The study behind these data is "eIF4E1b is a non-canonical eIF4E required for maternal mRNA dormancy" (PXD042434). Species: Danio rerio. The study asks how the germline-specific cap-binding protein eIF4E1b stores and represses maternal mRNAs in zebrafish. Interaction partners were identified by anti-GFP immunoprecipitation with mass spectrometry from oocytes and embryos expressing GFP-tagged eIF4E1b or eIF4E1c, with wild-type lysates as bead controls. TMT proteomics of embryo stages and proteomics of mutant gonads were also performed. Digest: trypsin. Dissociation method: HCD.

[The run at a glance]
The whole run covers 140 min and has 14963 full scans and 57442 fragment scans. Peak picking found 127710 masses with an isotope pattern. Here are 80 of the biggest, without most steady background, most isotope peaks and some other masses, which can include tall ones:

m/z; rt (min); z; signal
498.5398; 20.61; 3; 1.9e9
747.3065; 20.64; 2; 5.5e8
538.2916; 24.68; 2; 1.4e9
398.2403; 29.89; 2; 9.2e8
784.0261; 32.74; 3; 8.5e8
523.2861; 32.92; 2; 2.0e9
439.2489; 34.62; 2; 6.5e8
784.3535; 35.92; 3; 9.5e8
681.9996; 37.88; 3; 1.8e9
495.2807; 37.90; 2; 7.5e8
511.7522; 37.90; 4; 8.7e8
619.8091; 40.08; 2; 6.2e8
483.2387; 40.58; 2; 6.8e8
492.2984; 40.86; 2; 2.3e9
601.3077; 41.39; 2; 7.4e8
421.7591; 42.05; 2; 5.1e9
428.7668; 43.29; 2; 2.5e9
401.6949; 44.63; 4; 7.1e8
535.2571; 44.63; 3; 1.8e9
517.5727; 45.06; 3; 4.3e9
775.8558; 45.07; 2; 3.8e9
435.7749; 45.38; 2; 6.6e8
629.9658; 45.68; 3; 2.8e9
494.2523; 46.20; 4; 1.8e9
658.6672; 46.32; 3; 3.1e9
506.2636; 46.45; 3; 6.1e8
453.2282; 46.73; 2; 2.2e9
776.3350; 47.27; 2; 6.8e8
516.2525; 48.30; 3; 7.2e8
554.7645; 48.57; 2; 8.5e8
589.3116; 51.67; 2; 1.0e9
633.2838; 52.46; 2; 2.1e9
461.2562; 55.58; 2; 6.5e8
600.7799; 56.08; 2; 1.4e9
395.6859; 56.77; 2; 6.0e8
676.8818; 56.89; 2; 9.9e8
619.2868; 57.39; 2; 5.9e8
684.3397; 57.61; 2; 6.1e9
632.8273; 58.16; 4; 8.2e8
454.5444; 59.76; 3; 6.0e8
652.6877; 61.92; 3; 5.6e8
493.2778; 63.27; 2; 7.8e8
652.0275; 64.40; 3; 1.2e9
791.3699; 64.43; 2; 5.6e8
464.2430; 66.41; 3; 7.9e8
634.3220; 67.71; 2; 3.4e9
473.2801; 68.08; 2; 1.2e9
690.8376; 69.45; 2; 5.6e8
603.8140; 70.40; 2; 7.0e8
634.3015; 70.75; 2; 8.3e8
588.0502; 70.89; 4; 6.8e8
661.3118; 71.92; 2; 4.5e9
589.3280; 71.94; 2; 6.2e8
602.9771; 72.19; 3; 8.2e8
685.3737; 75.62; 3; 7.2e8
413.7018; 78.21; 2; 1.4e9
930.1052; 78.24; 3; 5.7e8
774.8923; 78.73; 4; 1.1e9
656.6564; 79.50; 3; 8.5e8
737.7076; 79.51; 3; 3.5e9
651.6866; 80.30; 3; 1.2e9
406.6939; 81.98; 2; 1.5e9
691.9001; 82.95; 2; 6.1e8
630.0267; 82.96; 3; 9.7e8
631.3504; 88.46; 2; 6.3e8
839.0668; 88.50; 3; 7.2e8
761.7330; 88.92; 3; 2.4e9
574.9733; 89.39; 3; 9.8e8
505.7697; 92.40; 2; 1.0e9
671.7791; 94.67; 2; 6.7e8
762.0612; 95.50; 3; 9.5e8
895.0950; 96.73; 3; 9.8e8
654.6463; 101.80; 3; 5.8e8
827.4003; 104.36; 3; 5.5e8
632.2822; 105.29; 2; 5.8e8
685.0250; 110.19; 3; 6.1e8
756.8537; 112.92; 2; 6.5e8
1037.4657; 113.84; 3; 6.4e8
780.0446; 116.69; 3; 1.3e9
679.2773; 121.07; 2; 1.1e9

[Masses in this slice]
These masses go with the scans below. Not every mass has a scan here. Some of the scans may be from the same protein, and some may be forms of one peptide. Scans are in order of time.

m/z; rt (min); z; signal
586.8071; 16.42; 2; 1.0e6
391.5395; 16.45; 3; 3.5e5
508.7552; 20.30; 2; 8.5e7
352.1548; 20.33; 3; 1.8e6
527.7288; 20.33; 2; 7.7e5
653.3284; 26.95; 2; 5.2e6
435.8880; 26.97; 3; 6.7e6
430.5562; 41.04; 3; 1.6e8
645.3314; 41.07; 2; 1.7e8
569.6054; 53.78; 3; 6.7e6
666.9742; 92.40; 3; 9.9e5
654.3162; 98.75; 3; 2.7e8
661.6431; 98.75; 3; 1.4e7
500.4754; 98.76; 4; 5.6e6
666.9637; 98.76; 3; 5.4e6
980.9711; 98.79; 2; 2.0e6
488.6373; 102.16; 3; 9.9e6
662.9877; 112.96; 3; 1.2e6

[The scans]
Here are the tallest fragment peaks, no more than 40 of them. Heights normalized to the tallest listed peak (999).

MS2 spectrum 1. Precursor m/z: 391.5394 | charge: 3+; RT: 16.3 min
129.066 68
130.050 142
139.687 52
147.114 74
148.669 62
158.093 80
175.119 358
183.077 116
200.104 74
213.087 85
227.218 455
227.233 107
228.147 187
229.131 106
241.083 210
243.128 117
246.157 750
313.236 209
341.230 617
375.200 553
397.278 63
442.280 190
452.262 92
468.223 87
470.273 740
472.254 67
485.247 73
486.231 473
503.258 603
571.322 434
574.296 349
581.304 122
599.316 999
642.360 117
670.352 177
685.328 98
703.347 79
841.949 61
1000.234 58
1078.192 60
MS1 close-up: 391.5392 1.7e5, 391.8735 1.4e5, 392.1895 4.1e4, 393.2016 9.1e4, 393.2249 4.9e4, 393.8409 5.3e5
Fragment assignments: 158.093 [y1-NH3]; 175.119 [y1]; 200.104 [internal AQ]; 228.147 [b2]; 229.131 [y2-NH3]; 243.128 [y4-H2O(2+)]; 246.157 [y2]; 313.236 [a3]; 341.230 [b3]; 375.200 [y3]; 442.280 [a4]; 452.262 [b4-H2O]; 470.273 [b4]; 485.247 [y4-H2O]; 486.231 [y4-NH3]; 503.258 [y4]; 571.322 [a5]; 574.296 [y5]; 581.304 [b5-H2O]; 599.316 [b5]; 642.360 [a6]; 670.352 [b6]; 685.328 [y6-H2O]
Proposed sequence: RALEEAQEAR
Probability: 99%

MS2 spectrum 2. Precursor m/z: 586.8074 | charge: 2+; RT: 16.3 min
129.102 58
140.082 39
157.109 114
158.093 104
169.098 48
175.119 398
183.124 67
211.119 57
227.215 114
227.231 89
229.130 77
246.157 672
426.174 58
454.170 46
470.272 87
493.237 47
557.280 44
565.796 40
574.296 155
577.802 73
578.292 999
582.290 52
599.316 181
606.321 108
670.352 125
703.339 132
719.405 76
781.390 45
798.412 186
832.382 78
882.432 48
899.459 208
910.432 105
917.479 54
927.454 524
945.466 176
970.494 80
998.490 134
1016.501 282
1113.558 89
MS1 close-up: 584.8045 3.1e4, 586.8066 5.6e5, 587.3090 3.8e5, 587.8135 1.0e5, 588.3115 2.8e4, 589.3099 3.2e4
The same neutral mass as scan 1, at another charge and at about the same time. The peaks in common include scan 1's b4, b5, b6, y1, y2 and y5.
Fragment assignments: 157.109 [y1-H2O]; 158.093 [y1-NH3]; 175.119 [y1]; 211.119 [b2-NH3]; 229.130 [y2-NH3]; 246.157 [y2]; 470.272 [b4]; 574.296 [y5]; 577.802 [prec-H2O(2+)]; 578.292 [prec-NH3(2+)]; 582.290 [b5-NH3]; 599.316 [b5]; 670.352 [b6]; 703.339 [y6]; 781.390 [b7-NH3]; 798.412 [b7]; 832.382 [y7]; 899.459 [a8]; 910.432 [b8-NH3]; 927.454 [b8]; 945.466 [y8]; 970.494 [a9]; 998.490 [b9]; 1016.501 [y9]
Proposed sequence: RALEEAQEAR
Probability: 99%

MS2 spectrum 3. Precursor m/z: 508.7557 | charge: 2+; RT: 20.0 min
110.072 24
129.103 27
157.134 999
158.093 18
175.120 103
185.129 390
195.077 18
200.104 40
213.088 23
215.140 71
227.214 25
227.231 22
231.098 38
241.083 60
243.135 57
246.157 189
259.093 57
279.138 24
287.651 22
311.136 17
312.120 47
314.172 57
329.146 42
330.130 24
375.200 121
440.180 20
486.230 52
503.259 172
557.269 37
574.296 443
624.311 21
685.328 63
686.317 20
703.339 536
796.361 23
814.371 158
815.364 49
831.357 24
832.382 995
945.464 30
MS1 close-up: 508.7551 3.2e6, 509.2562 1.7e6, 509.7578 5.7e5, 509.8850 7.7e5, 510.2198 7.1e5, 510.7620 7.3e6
Relative to scan 1, this peptide measures about 156.10 Da lighter. Shared peaks include that scan's y1, y2, y3, y4 and y5. Shifted by that mass: scan 1's b3 to 185.129 (b2 here), b4 to 314.172 (b3 here).
Fragment assignments: 157.134 [a2]; 158.093 [y1-NH3]; 175.120 [y1]; 185.129 [b2]; 200.104 [internal AQ]; 215.140 [internal LE-CO]; 231.098 [internal EE-CO]; 241.083 [internal EE-H2O]; 243.135 [internal LE]; 246.157 [y2]; 259.093 [internal EE]; 279.138 [y5-NH3(2+)]; 287.651 [y5(2+)]; 311.136 [internal EAQ-H2O]; 312.120 [internal EEA-H2O]; 314.172 [b3]; 329.146 [internal EAQ]; 330.130 [internal EEA]; 375.200 [y3]; 486.230 [y4-NH3]; 503.259 [y4]; 557.269 [y5-NH3]; 574.296 [y5]; 685.328 [y6-H2O]; 686.317 [y6-NH3]; 703.339 [y6]; 814.371 [y7-H2O]; 832.382 [y7]; 945.464 [y8]
Proposed sequence: ALEEAQEAR
Probability: 99%

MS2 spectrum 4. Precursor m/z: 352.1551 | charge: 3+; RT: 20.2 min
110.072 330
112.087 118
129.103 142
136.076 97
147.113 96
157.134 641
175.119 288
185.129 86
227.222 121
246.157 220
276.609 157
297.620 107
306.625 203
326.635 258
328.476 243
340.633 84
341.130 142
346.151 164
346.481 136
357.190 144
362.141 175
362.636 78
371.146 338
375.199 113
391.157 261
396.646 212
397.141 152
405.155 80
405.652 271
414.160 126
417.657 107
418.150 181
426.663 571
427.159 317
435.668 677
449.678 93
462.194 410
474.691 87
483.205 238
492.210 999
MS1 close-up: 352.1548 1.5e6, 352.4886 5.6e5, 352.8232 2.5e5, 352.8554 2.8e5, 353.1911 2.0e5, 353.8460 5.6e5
Compared with scan 3, this peptide measures about 37.95 Da heavier. The peaks in common include scan 3's b2, y1, y2 and y3.
Fragment assignments: 112.087 [R-NH3 immonium]; 157.134 [a2]; 175.119 [y1]; 185.129 [b2]; 246.157 [y2]; 328.476 [y8(3+)]; 346.151 [prec-H2O(3+)]; 346.481 [prec-NH3(3+)]; 357.190 [y3-H2O]; 362.141 [y6-H2O(2+)]; 362.636 [y6-NH3(2+)]; 371.146 [y6(2+)]; 375.199 [y3]; 426.663 [y7-H2O(2+)]; 427.159 [y7-NH3(2+)]; 435.668 [y7(2+)]; 483.205 [y8-H2O(2+)]; 492.210 [y8(2+)]
Proposed sequence: ALEEAQEAR with a calcium ion in place of two protons (+37.947 Da) (unlocalised)
Probability: 90%

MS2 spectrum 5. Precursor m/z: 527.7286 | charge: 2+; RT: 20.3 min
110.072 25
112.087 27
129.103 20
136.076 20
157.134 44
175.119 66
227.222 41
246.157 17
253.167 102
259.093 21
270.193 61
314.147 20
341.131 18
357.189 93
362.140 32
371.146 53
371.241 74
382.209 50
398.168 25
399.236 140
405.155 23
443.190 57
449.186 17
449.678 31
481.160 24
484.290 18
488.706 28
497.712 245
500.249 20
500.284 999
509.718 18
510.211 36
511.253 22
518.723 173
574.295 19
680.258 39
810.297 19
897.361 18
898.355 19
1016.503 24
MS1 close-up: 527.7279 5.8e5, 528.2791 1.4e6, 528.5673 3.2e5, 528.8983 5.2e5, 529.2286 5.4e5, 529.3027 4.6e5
Relative to scan 3, the neutral mass is about 37.95 Da heavier. Recurring here: scan 3's y1, y2 and y5.
Fragment assignments: 112.087 [R-NH3 immonium]; 157.134 [a2]; 175.119 [y1]; 246.157 [y2]; 357.189 [y3-H2O]; 481.160 [b4]; 518.723 [prec-H2O(2+)]; 574.295 [y5]; 680.258 [b6]
Proposed sequence: ALEEAQEAR, carrying a calcium ion in place of two protons (+37.947 Da) at an undetermined site
Probability: 55%

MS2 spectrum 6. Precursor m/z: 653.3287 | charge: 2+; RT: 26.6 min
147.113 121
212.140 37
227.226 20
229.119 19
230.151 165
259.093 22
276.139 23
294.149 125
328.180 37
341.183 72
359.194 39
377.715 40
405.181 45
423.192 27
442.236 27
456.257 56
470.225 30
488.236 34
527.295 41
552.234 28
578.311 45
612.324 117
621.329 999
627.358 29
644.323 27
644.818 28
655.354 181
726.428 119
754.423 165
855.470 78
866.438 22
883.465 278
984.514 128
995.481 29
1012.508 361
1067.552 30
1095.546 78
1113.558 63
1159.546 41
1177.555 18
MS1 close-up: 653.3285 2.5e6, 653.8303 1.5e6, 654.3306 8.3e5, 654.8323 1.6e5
Fragment assignments: 147.113 [y1]; 229.119 [internal VE]; 230.151 [y2-CH4SO]; 259.093 [internal EE]; 276.139 [y2-H2O]; 294.149 [y2]; 328.180 [b6(2+)]; 359.194 [y3-CH4SO]; 377.715 [b7(2+)]; 405.181 [y3-H2O]; 423.192 [y3]; 442.236 [b8(2+)]; 456.257 [b4]; 488.236 [y4-CH4SO]; 527.295 [b5]; 552.234 [y4]; 621.329 [prec-CH4SO(2+)]; 627.358 [a6]; 644.323 [prec-H2O(2+)]; 644.818 [prec-NH3(2+)]; 655.354 [b6]; 726.428 [a7]; 754.423 [b7]; 855.470 [a8]; 866.438 [b8-NH3]; 883.465 [b8]; 984.514 [a9]; 995.481 [b9-NH3]; 1012.508 [b9]; 1095.546 [b10-CH4SO]; 1159.546 [b10]
Proposed sequence: RGLEAQVEEM(+15.99)K
Probability: 99%

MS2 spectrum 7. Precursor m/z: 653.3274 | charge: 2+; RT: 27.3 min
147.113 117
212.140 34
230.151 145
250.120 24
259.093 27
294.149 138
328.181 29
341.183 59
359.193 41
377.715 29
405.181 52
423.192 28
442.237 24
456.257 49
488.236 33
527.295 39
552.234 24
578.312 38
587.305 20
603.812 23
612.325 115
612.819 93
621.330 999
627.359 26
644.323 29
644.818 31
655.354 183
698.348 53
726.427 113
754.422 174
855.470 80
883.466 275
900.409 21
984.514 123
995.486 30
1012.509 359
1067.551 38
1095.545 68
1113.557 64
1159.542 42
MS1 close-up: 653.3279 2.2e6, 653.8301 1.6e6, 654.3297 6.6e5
Same precursor as scan 6. Shared peaks include scan 6's b8, b8(2+), b9, b10, y1, y2, y3 and y4.
Fragment assignments: 147.113 [y1]; 230.151 [y2-CH4SO]; 259.093 [internal EE]; 294.149 [y2]; 328.181 [b6(2+)]; 359.193 [y3-CH4SO]; 377.715 [b7(2+)]; 405.181 [y3-H2O]; 423.192 [y3]; 442.237 [b8(2+)]; 456.257 [b4]; 488.236 [y4-CH4SO]; 527.295 [b5]; 552.234 [y4]; 587.305 [y5-CH4SO]; 621.330 [prec-CH4SO(2+)]; 627.359 [a6]; 644.323 [prec-H2O(2+)]; 644.818 [prec-NH3(2+)]; 655.354 [b6]; 726.427 [a7]; 754.422 [b7]; 855.470 [a8]; 883.466 [b8]; 984.514 [a9]; 995.486 [b9-NH3]; 1012.509 [b9]; 1095.545 [b10-CH4SO]; 1159.542 [b10]
Proposed sequence: RGLEAQVEEM(+15.99)K
Probability: 99%

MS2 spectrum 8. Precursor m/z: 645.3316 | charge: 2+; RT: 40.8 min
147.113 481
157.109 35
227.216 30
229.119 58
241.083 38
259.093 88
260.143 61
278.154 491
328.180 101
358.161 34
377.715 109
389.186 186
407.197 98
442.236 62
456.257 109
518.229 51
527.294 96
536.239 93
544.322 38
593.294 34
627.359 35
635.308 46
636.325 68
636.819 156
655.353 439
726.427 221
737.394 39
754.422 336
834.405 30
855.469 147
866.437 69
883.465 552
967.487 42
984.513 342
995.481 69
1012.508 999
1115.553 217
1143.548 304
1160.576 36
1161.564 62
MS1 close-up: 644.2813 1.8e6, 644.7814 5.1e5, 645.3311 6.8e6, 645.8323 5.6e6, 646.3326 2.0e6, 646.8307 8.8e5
Relative to scan 7, the neutral mass is about 15.99 Da lighter. Recurring here: scan 7's b6, b6(2+), b7, b7(2+), b8, b8(2+), b9 and y1. Moved by the same mass: that scan's b10 to 1143.548, y2 to 278.154, y3 to 407.197, y4 to 536.239.
Fragment assignments: 147.113 [y1]; 229.119 [internal VE]; 241.083 [internal EE-H2O]; 259.093 [internal EE]; 260.143 [y2-H2O]; 278.154 [y2]; 328.180 [b6(2+)]; 358.161 [internal VEE]; 377.715 [b7(2+)]; 389.186 [y3-H2O]; 407.197 [y3]; 442.236 [b8(2+)]; 456.257 [b4]; 518.229 [y4-H2O]; 527.294 [b5]; 536.239 [y4]; 627.359 [a6]; 635.308 [y5]; 636.325 [prec-H2O(2+)]; 636.819 [prec-NH3(2+)]; 655.353 [b6]; 726.427 [a7]; 737.394 [b7-NH3]; 754.422 [b7]; 834.405 [y7]; 855.469 [a8]; 866.437 [b8-NH3]; 883.465 [b8]; 984.513 [a9]; 995.481 [b9-NH3]; 1012.508 [b9]; 1115.553 [a10]; 1143.548 [b10]
Proposed sequence: RGLEAQVEEMK
Probability: 99%

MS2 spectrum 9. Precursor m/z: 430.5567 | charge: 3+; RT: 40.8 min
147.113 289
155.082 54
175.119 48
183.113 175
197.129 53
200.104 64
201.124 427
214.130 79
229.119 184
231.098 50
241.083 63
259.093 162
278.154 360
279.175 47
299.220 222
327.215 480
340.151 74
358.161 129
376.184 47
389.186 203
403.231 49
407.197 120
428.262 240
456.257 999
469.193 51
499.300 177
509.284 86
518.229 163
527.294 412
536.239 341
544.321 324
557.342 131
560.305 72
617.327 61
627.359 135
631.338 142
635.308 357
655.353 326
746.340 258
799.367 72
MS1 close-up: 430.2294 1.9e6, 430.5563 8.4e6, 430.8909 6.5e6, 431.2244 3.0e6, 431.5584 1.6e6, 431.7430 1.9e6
The same neutral mass as scan 8, at another charge and at about the same time. Shared peaks include that scan's b4, b5, b6, y1, y2, y3, y4 and y5.
Fragment assignments: 147.113 [y1]; 200.104 [internal AQ]; 201.124 [internal VE-CO]; 214.130 [b2]; 229.119 [internal VE]; 231.098 [internal EE-CO]; 241.083 [internal EE-H2O]; 259.093 [internal EE]; 278.154 [y2]; 299.220 [a3]; 327.215 [b3]; 340.151 [internal VEE-H2O]; 358.161 [internal VEE]; 389.186 [y3-H2O]; 407.197 [y3]; 428.262 [a4]; 456.257 [b4]; 499.300 [a5]; 509.284 [b5-H2O]; 518.229 [y4-H2O]; 527.294 [b5]; 536.239 [y4]; 627.359 [a6]; 635.308 [y5]; 655.353 [b6]; 746.340 [y6-NH3]
Proposed sequence: RGLEAQVEEMK
Probability: 99%

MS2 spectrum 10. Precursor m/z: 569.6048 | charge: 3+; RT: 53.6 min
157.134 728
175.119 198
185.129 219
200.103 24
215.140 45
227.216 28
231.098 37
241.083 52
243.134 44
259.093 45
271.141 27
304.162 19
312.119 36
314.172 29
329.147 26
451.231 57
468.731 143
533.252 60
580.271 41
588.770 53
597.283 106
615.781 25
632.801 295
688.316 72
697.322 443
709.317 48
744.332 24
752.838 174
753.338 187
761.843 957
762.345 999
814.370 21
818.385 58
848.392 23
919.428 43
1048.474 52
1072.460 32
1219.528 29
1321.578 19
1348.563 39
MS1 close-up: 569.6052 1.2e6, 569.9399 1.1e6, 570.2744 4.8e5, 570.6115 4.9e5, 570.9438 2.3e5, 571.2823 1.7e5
Compared with scan 3, this peptide measures about 690.30 Da heavier. Recurring here: that scan's b2, b3 and y1. Moved by the same mass, divided by the ion's charge: that scan's y5(2+) to 632.801 (y10(2+) here).
Fragment assignments: 157.134 [a2]; 175.119 [y1]; 185.129 [b2]; 200.103 [internal AQ]; 215.140 [internal LE-CO]; 231.098 [internal EE-CO]; 241.083 [internal EE-H2O]; 243.134 [internal LE]; 259.093 [internal EE]; 304.162 [y2]; 314.172 [b3]; 329.147 [internal EAQ]; 451.231 [y3]; 468.731 [y7(2+)]; 533.252 [y8(2+)]; 580.271 [y4]; 588.770 [y9-NH3(2+)]; 597.283 [y9(2+)]; 632.801 [y10(2+)]; 688.316 [y11-H2O(2+)]; 697.322 [y11(2+)]; 709.317 [y5]; 752.838 [y12-H2O(2+)]; 753.338 [b7-H2O]; 761.843 [y12(2+)]; 762.345 [y12(2+) 13C]; 818.385 [y13(2+)]; 848.392 [y6-NH3]; 919.428 [y7-NH3]; 1048.474 [y8-NH3]
Proposed sequence: ALEEAQEAREEFER
Probability: 99%

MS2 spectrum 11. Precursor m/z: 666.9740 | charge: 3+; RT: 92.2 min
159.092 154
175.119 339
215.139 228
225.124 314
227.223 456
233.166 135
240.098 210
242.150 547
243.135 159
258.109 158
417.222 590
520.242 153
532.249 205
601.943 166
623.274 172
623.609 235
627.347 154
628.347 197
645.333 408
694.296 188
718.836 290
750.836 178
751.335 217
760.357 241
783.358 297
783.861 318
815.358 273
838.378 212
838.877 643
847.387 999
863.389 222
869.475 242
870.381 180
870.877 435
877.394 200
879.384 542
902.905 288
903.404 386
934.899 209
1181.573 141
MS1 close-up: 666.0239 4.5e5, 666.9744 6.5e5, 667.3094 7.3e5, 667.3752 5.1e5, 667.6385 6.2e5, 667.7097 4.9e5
Fragment assignments: 175.119 [y1]; 225.124 [b2-NH3]; 242.150 [b2]; 417.222 [y3]; 532.249 [y4]; 645.333 [y5]; 694.296 [y11(2+)]; 718.836 [y12-CH4SO(2+)]; 750.836 [y12(2+)]; 751.335 [y12(2+) 13C]; 760.357 [y6]; 783.358 [y13-CH4SO(2+)]; 783.861 [y13-CH4SO(2+) 13C]; 815.358 [y13(2+)]; 847.387 [y14-CH4SO(2+)]; 870.381 [y14-H2O(2+)]; 870.877 [y14-NH3(2+)]; 879.384 [y14(2+)]; 934.899 [y15-NH3(2+)]
Proposed sequence: LQQELEDTLM(+15.99)DLDNQR and a sodium ion in place of a proton (+21.982 Da), position not fixed by the fragments
Probability: 90%

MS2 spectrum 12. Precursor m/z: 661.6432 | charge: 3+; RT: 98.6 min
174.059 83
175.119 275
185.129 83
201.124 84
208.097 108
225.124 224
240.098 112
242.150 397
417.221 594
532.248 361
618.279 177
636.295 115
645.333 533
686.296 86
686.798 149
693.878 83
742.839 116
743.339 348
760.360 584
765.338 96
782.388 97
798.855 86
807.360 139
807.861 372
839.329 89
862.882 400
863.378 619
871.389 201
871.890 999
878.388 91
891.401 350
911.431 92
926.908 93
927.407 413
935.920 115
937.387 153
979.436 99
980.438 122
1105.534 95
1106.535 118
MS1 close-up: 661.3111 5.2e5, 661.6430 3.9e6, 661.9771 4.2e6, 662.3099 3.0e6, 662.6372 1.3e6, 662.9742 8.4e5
Relative to scan 11, the neutral mass is about 15.99 Da lighter. Recurring here: that scan's b2, y1, y3, y4, y5 and y6. Moved by the same mass, divided by the ion's charge: scan 11's y11(2+) to 686.296, y12(2+) to 742.839, y13(2+) to 807.360, y14(2+) to 871.389.
Fragment assignments: 175.119 [y1]; 225.124 [b2-NH3]; 242.150 [b2]; 417.221 [y3]; 532.248 [y4]; 645.333 [y5]; 686.296 [y11(2+)]; 742.839 [y12(2+)]; 743.339 [y6-NH3]; 760.360 [y6]; 807.360 [y13(2+)]; 862.882 [y14-NH3(2+)]; 863.378 [y14-NH3(2+) 13C]; 871.389 [y14(2+)]; 878.388 [b7]; 891.401 [y7]; 926.908 [y15-NH3(2+)]; 979.436 [b8]; 980.438 [b8 13C]; 1105.534 [y9]; 1106.535 [y9 13C]
Proposed sequence: LQQELEDTLMDLDNQR plus a sodium ion in place of a proton (+21.982 Da), site not determined
Probability: 90%

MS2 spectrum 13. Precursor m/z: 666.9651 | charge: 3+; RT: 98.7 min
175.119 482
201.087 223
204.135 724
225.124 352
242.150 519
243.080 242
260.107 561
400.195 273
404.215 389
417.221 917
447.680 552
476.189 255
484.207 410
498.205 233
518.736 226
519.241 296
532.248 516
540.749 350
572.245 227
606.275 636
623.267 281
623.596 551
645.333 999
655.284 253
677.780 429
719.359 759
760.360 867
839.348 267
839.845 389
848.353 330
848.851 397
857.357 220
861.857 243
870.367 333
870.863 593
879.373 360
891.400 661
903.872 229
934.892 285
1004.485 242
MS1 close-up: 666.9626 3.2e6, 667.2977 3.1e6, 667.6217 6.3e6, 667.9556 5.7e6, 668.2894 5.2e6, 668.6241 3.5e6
Compared with scan 12, this peptide measures about 15.97 Da heavier. Shared peaks include that scan's b2, y1, y3, y4, y5, y6 and y7. Moved by the same mass, divided by the ion's charge: scan 12's y14(2+) to 879.373.
Fragment assignments: 175.119 [y1]; 225.124 [b2-NH3]; 242.150 [b2]; 400.195 [y3-NH3]; 417.221 [y3]; 532.248 [y4]; 645.333 [y5]; 760.360 [y6]; 870.367 [y14-H2O(2+)]; 870.863 [y14-NH3(2+)]; 879.373 [y14(2+)]; 891.400 [y7]; 934.892 [y15-NH3(2+)]; 1004.485 [y8]
Proposed sequence: LQQELEDTLMDLDNQR, carrying a calcium ion in place of two protons (+37.947 Da) at an undetermined site
Probability: 90%

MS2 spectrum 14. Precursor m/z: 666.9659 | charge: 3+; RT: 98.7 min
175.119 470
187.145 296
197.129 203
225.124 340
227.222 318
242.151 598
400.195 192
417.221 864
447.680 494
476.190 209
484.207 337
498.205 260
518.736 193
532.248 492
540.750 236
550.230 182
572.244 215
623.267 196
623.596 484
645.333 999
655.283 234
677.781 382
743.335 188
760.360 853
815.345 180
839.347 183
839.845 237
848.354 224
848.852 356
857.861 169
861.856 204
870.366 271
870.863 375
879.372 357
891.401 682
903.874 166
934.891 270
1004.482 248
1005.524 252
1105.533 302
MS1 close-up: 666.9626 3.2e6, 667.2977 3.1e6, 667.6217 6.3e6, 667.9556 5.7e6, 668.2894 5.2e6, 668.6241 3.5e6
Same precursor as scan 13 and at about the same time. A modification may sit on another residue here, which would move the fragments between the two sites. Recurring here: that scan's y1, y3, y4, y5, y6, y7, y8 and y14(2+).
Fragment assignments: 175.119 [y1]; 225.124 [b2-NH3]; 242.151 [b2]; 400.195 [y3-NH3]; 417.221 [y3]; 532.248 [y4]; 645.333 [y5]; 743.335 [y6-NH3]; 760.360 [y6]; 815.345 [y13(2+)]; 870.366 [y14-H2O(2+)]; 870.863 [y14-NH3(2+)]; 879.372 [y14(2+)]; 891.401 [y7]; 934.891 [y15-NH3(2+)]; 1004.482 [y8]; 1105.533 [y9]
Proposed sequence: LQQELEDTLMDLDNQR and a calcium ion in place of two protons (+37.947 Da), position not fixed by the fragments
Probability: 90%

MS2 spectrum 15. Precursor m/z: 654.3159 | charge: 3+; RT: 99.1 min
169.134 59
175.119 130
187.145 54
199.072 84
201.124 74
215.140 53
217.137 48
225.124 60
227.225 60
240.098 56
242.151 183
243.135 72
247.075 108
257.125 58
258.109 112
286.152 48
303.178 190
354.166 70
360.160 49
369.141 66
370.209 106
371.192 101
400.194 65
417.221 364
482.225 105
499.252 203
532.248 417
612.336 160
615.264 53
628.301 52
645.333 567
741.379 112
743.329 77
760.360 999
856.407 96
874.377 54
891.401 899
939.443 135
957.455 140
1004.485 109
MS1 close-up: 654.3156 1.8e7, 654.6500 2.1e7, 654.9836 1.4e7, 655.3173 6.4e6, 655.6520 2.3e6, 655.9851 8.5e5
Relative to scan 12, the neutral mass is about 21.98 Da lighter. Recurring here: scan 12's b2, y1, y3, y4, y5, y6 and y7. Shifted by that mass: that scan's b7 to 856.407, b8 to 957.455.
Fragment assignments: 175.119 [y1]; 187.145 [internal TL-CO]; 215.140 [internal TL]; 225.124 [b2-NH3]; 240.098 [internal QE-H2O]; 242.151 [b2]; 243.135 [internal EL]; 247.075 [internal MD]; 257.125 [internal QQ]; 258.109 [internal QE]; 286.152 [y2-NH3]; 303.178 [y2]; 360.160 [internal LMD]; 370.209 [b3]; 371.192 [internal QEL]; 400.194 [y3-NH3]; 417.221 [y3]; 482.225 [b4-NH3]; 499.252 [b4]; 532.248 [y4]; 612.336 [b5]; 628.301 [y5-NH3]; 645.333 [y5]; 741.379 [b6]; 743.329 [y6-NH3]; 760.360 [y6]; 856.407 [b7]; 874.377 [y7-NH3]; 891.401 [y7]; 939.443 [b8-H2O]; 957.455 [b8]; 1004.485 [y8]
Proposed sequence: LQQELEDTLMDLDNQR
Probability: 99%

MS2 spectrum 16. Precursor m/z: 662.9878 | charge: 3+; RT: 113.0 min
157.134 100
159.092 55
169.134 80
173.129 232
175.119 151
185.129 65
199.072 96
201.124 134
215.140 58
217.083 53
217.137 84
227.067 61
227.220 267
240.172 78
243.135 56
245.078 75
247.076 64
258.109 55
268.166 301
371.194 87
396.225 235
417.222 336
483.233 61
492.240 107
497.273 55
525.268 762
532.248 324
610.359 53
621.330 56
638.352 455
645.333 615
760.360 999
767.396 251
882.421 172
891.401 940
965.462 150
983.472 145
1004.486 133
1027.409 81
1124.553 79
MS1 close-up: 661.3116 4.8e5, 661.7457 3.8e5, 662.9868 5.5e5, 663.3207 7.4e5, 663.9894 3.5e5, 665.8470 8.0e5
Compared with scan 15, this peptide measures about 26.02 Da heavier. Recurring here: scan 15's y1, y3, y4, y5, y6, y7 and y8. Shifted by that mass: scan 15's b2 to 268.166, b3 to 396.225, b4 to 525.268, b5 to 638.352, b6 to 767.396.
Fragment assignments: 175.119 [y1]; 199.072 [internal DT-H2O]; 215.140 [internal TL]; 217.083 [internal DT]; 227.067 [internal ED-H2O]; 240.172 [a2]; 243.135 [internal EL]; 245.078 [internal ED]; 247.076 [internal MD]; 258.109 [internal QE]; 268.166 [b2]; 371.194 [internal QEL]; 396.225 [b3]; 417.222 [y3]; 497.273 [a4]; 525.268 [b4]; 532.248 [y4]; 610.359 [a5]; 621.330 [b5-NH3]; 638.352 [b5]; 645.333 [y5]; 760.360 [y6]; 767.396 [b6]; 882.421 [b7]; 891.401 [y7]; 965.462 [b8-H2O]; 983.472 [b8]; 1004.486 [y8]
Proposed sequence: (+26.02)-LQQELEDTLMDLDNQR
Probability: 90%

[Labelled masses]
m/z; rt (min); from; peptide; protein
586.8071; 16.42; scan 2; RALEEAQEAR; myh11a
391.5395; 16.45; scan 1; RALEEAQEAR; myh11a
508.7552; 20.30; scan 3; ALEEAQEAR; myh11a
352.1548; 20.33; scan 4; ALEEAQEAR, carrying a calcium ion in place of two protons (+37.947 Da) at an undetermined site; myh11a
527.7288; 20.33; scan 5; ALEEAQEAR plus a calcium ion in place of two protons (+37.947 Da), site not determined (uncertain); myh11a, if the peptide is right
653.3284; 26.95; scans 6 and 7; RGLEAQVEEM(+15.99)K; myh11a
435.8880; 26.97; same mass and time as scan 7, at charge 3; RGLEAQVEEM(+15.99)K; myh11a
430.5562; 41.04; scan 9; RGLEAQVEEMK; myh11a
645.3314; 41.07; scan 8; RGLEAQVEEMK; myh11a
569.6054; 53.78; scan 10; ALEEAQEAREEFER; myh11a
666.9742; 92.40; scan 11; LQQELEDTLM(+15.99)DLDNQR with a sodium ion in place of a proton (+21.982 Da); the site is not settled; myh11a
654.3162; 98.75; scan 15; LQQELEDTLMDLDNQR; myh11a
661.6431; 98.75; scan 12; LQQELEDTLMDLDNQR, carrying a sodium ion in place of a proton (+21.982 Da) at an undetermined site; myh11a
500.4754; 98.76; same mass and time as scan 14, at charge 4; LQQELEDTLMDLDNQR, carrying a calcium ion in place of two protons (+37.947 Da) at an undetermined site; myh11a
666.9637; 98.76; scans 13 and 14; LQQELEDTLMDLDNQR with a calcium ion in place of two protons (+37.947 Da) (unlocalised); myh11a
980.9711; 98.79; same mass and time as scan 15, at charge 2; LQQELEDTLMDLDNQR; myh11a
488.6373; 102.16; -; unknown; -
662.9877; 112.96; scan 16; (+26.02)-LQQELEDTLMDLDNQR; myh11a

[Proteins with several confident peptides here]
- Scans 1, 2, 3, 4, 6, 7, 8, 9, 10, 11, 12, 13, 14, 15 and 16: 5 peptides of Myosin-11a isoform X1 (myh11a, A0A8M9QFE6). These scans cover residues 1432-1447, 1497-1511 and 1542-1552 of its 1983 residues. Scan 5 may belong here too.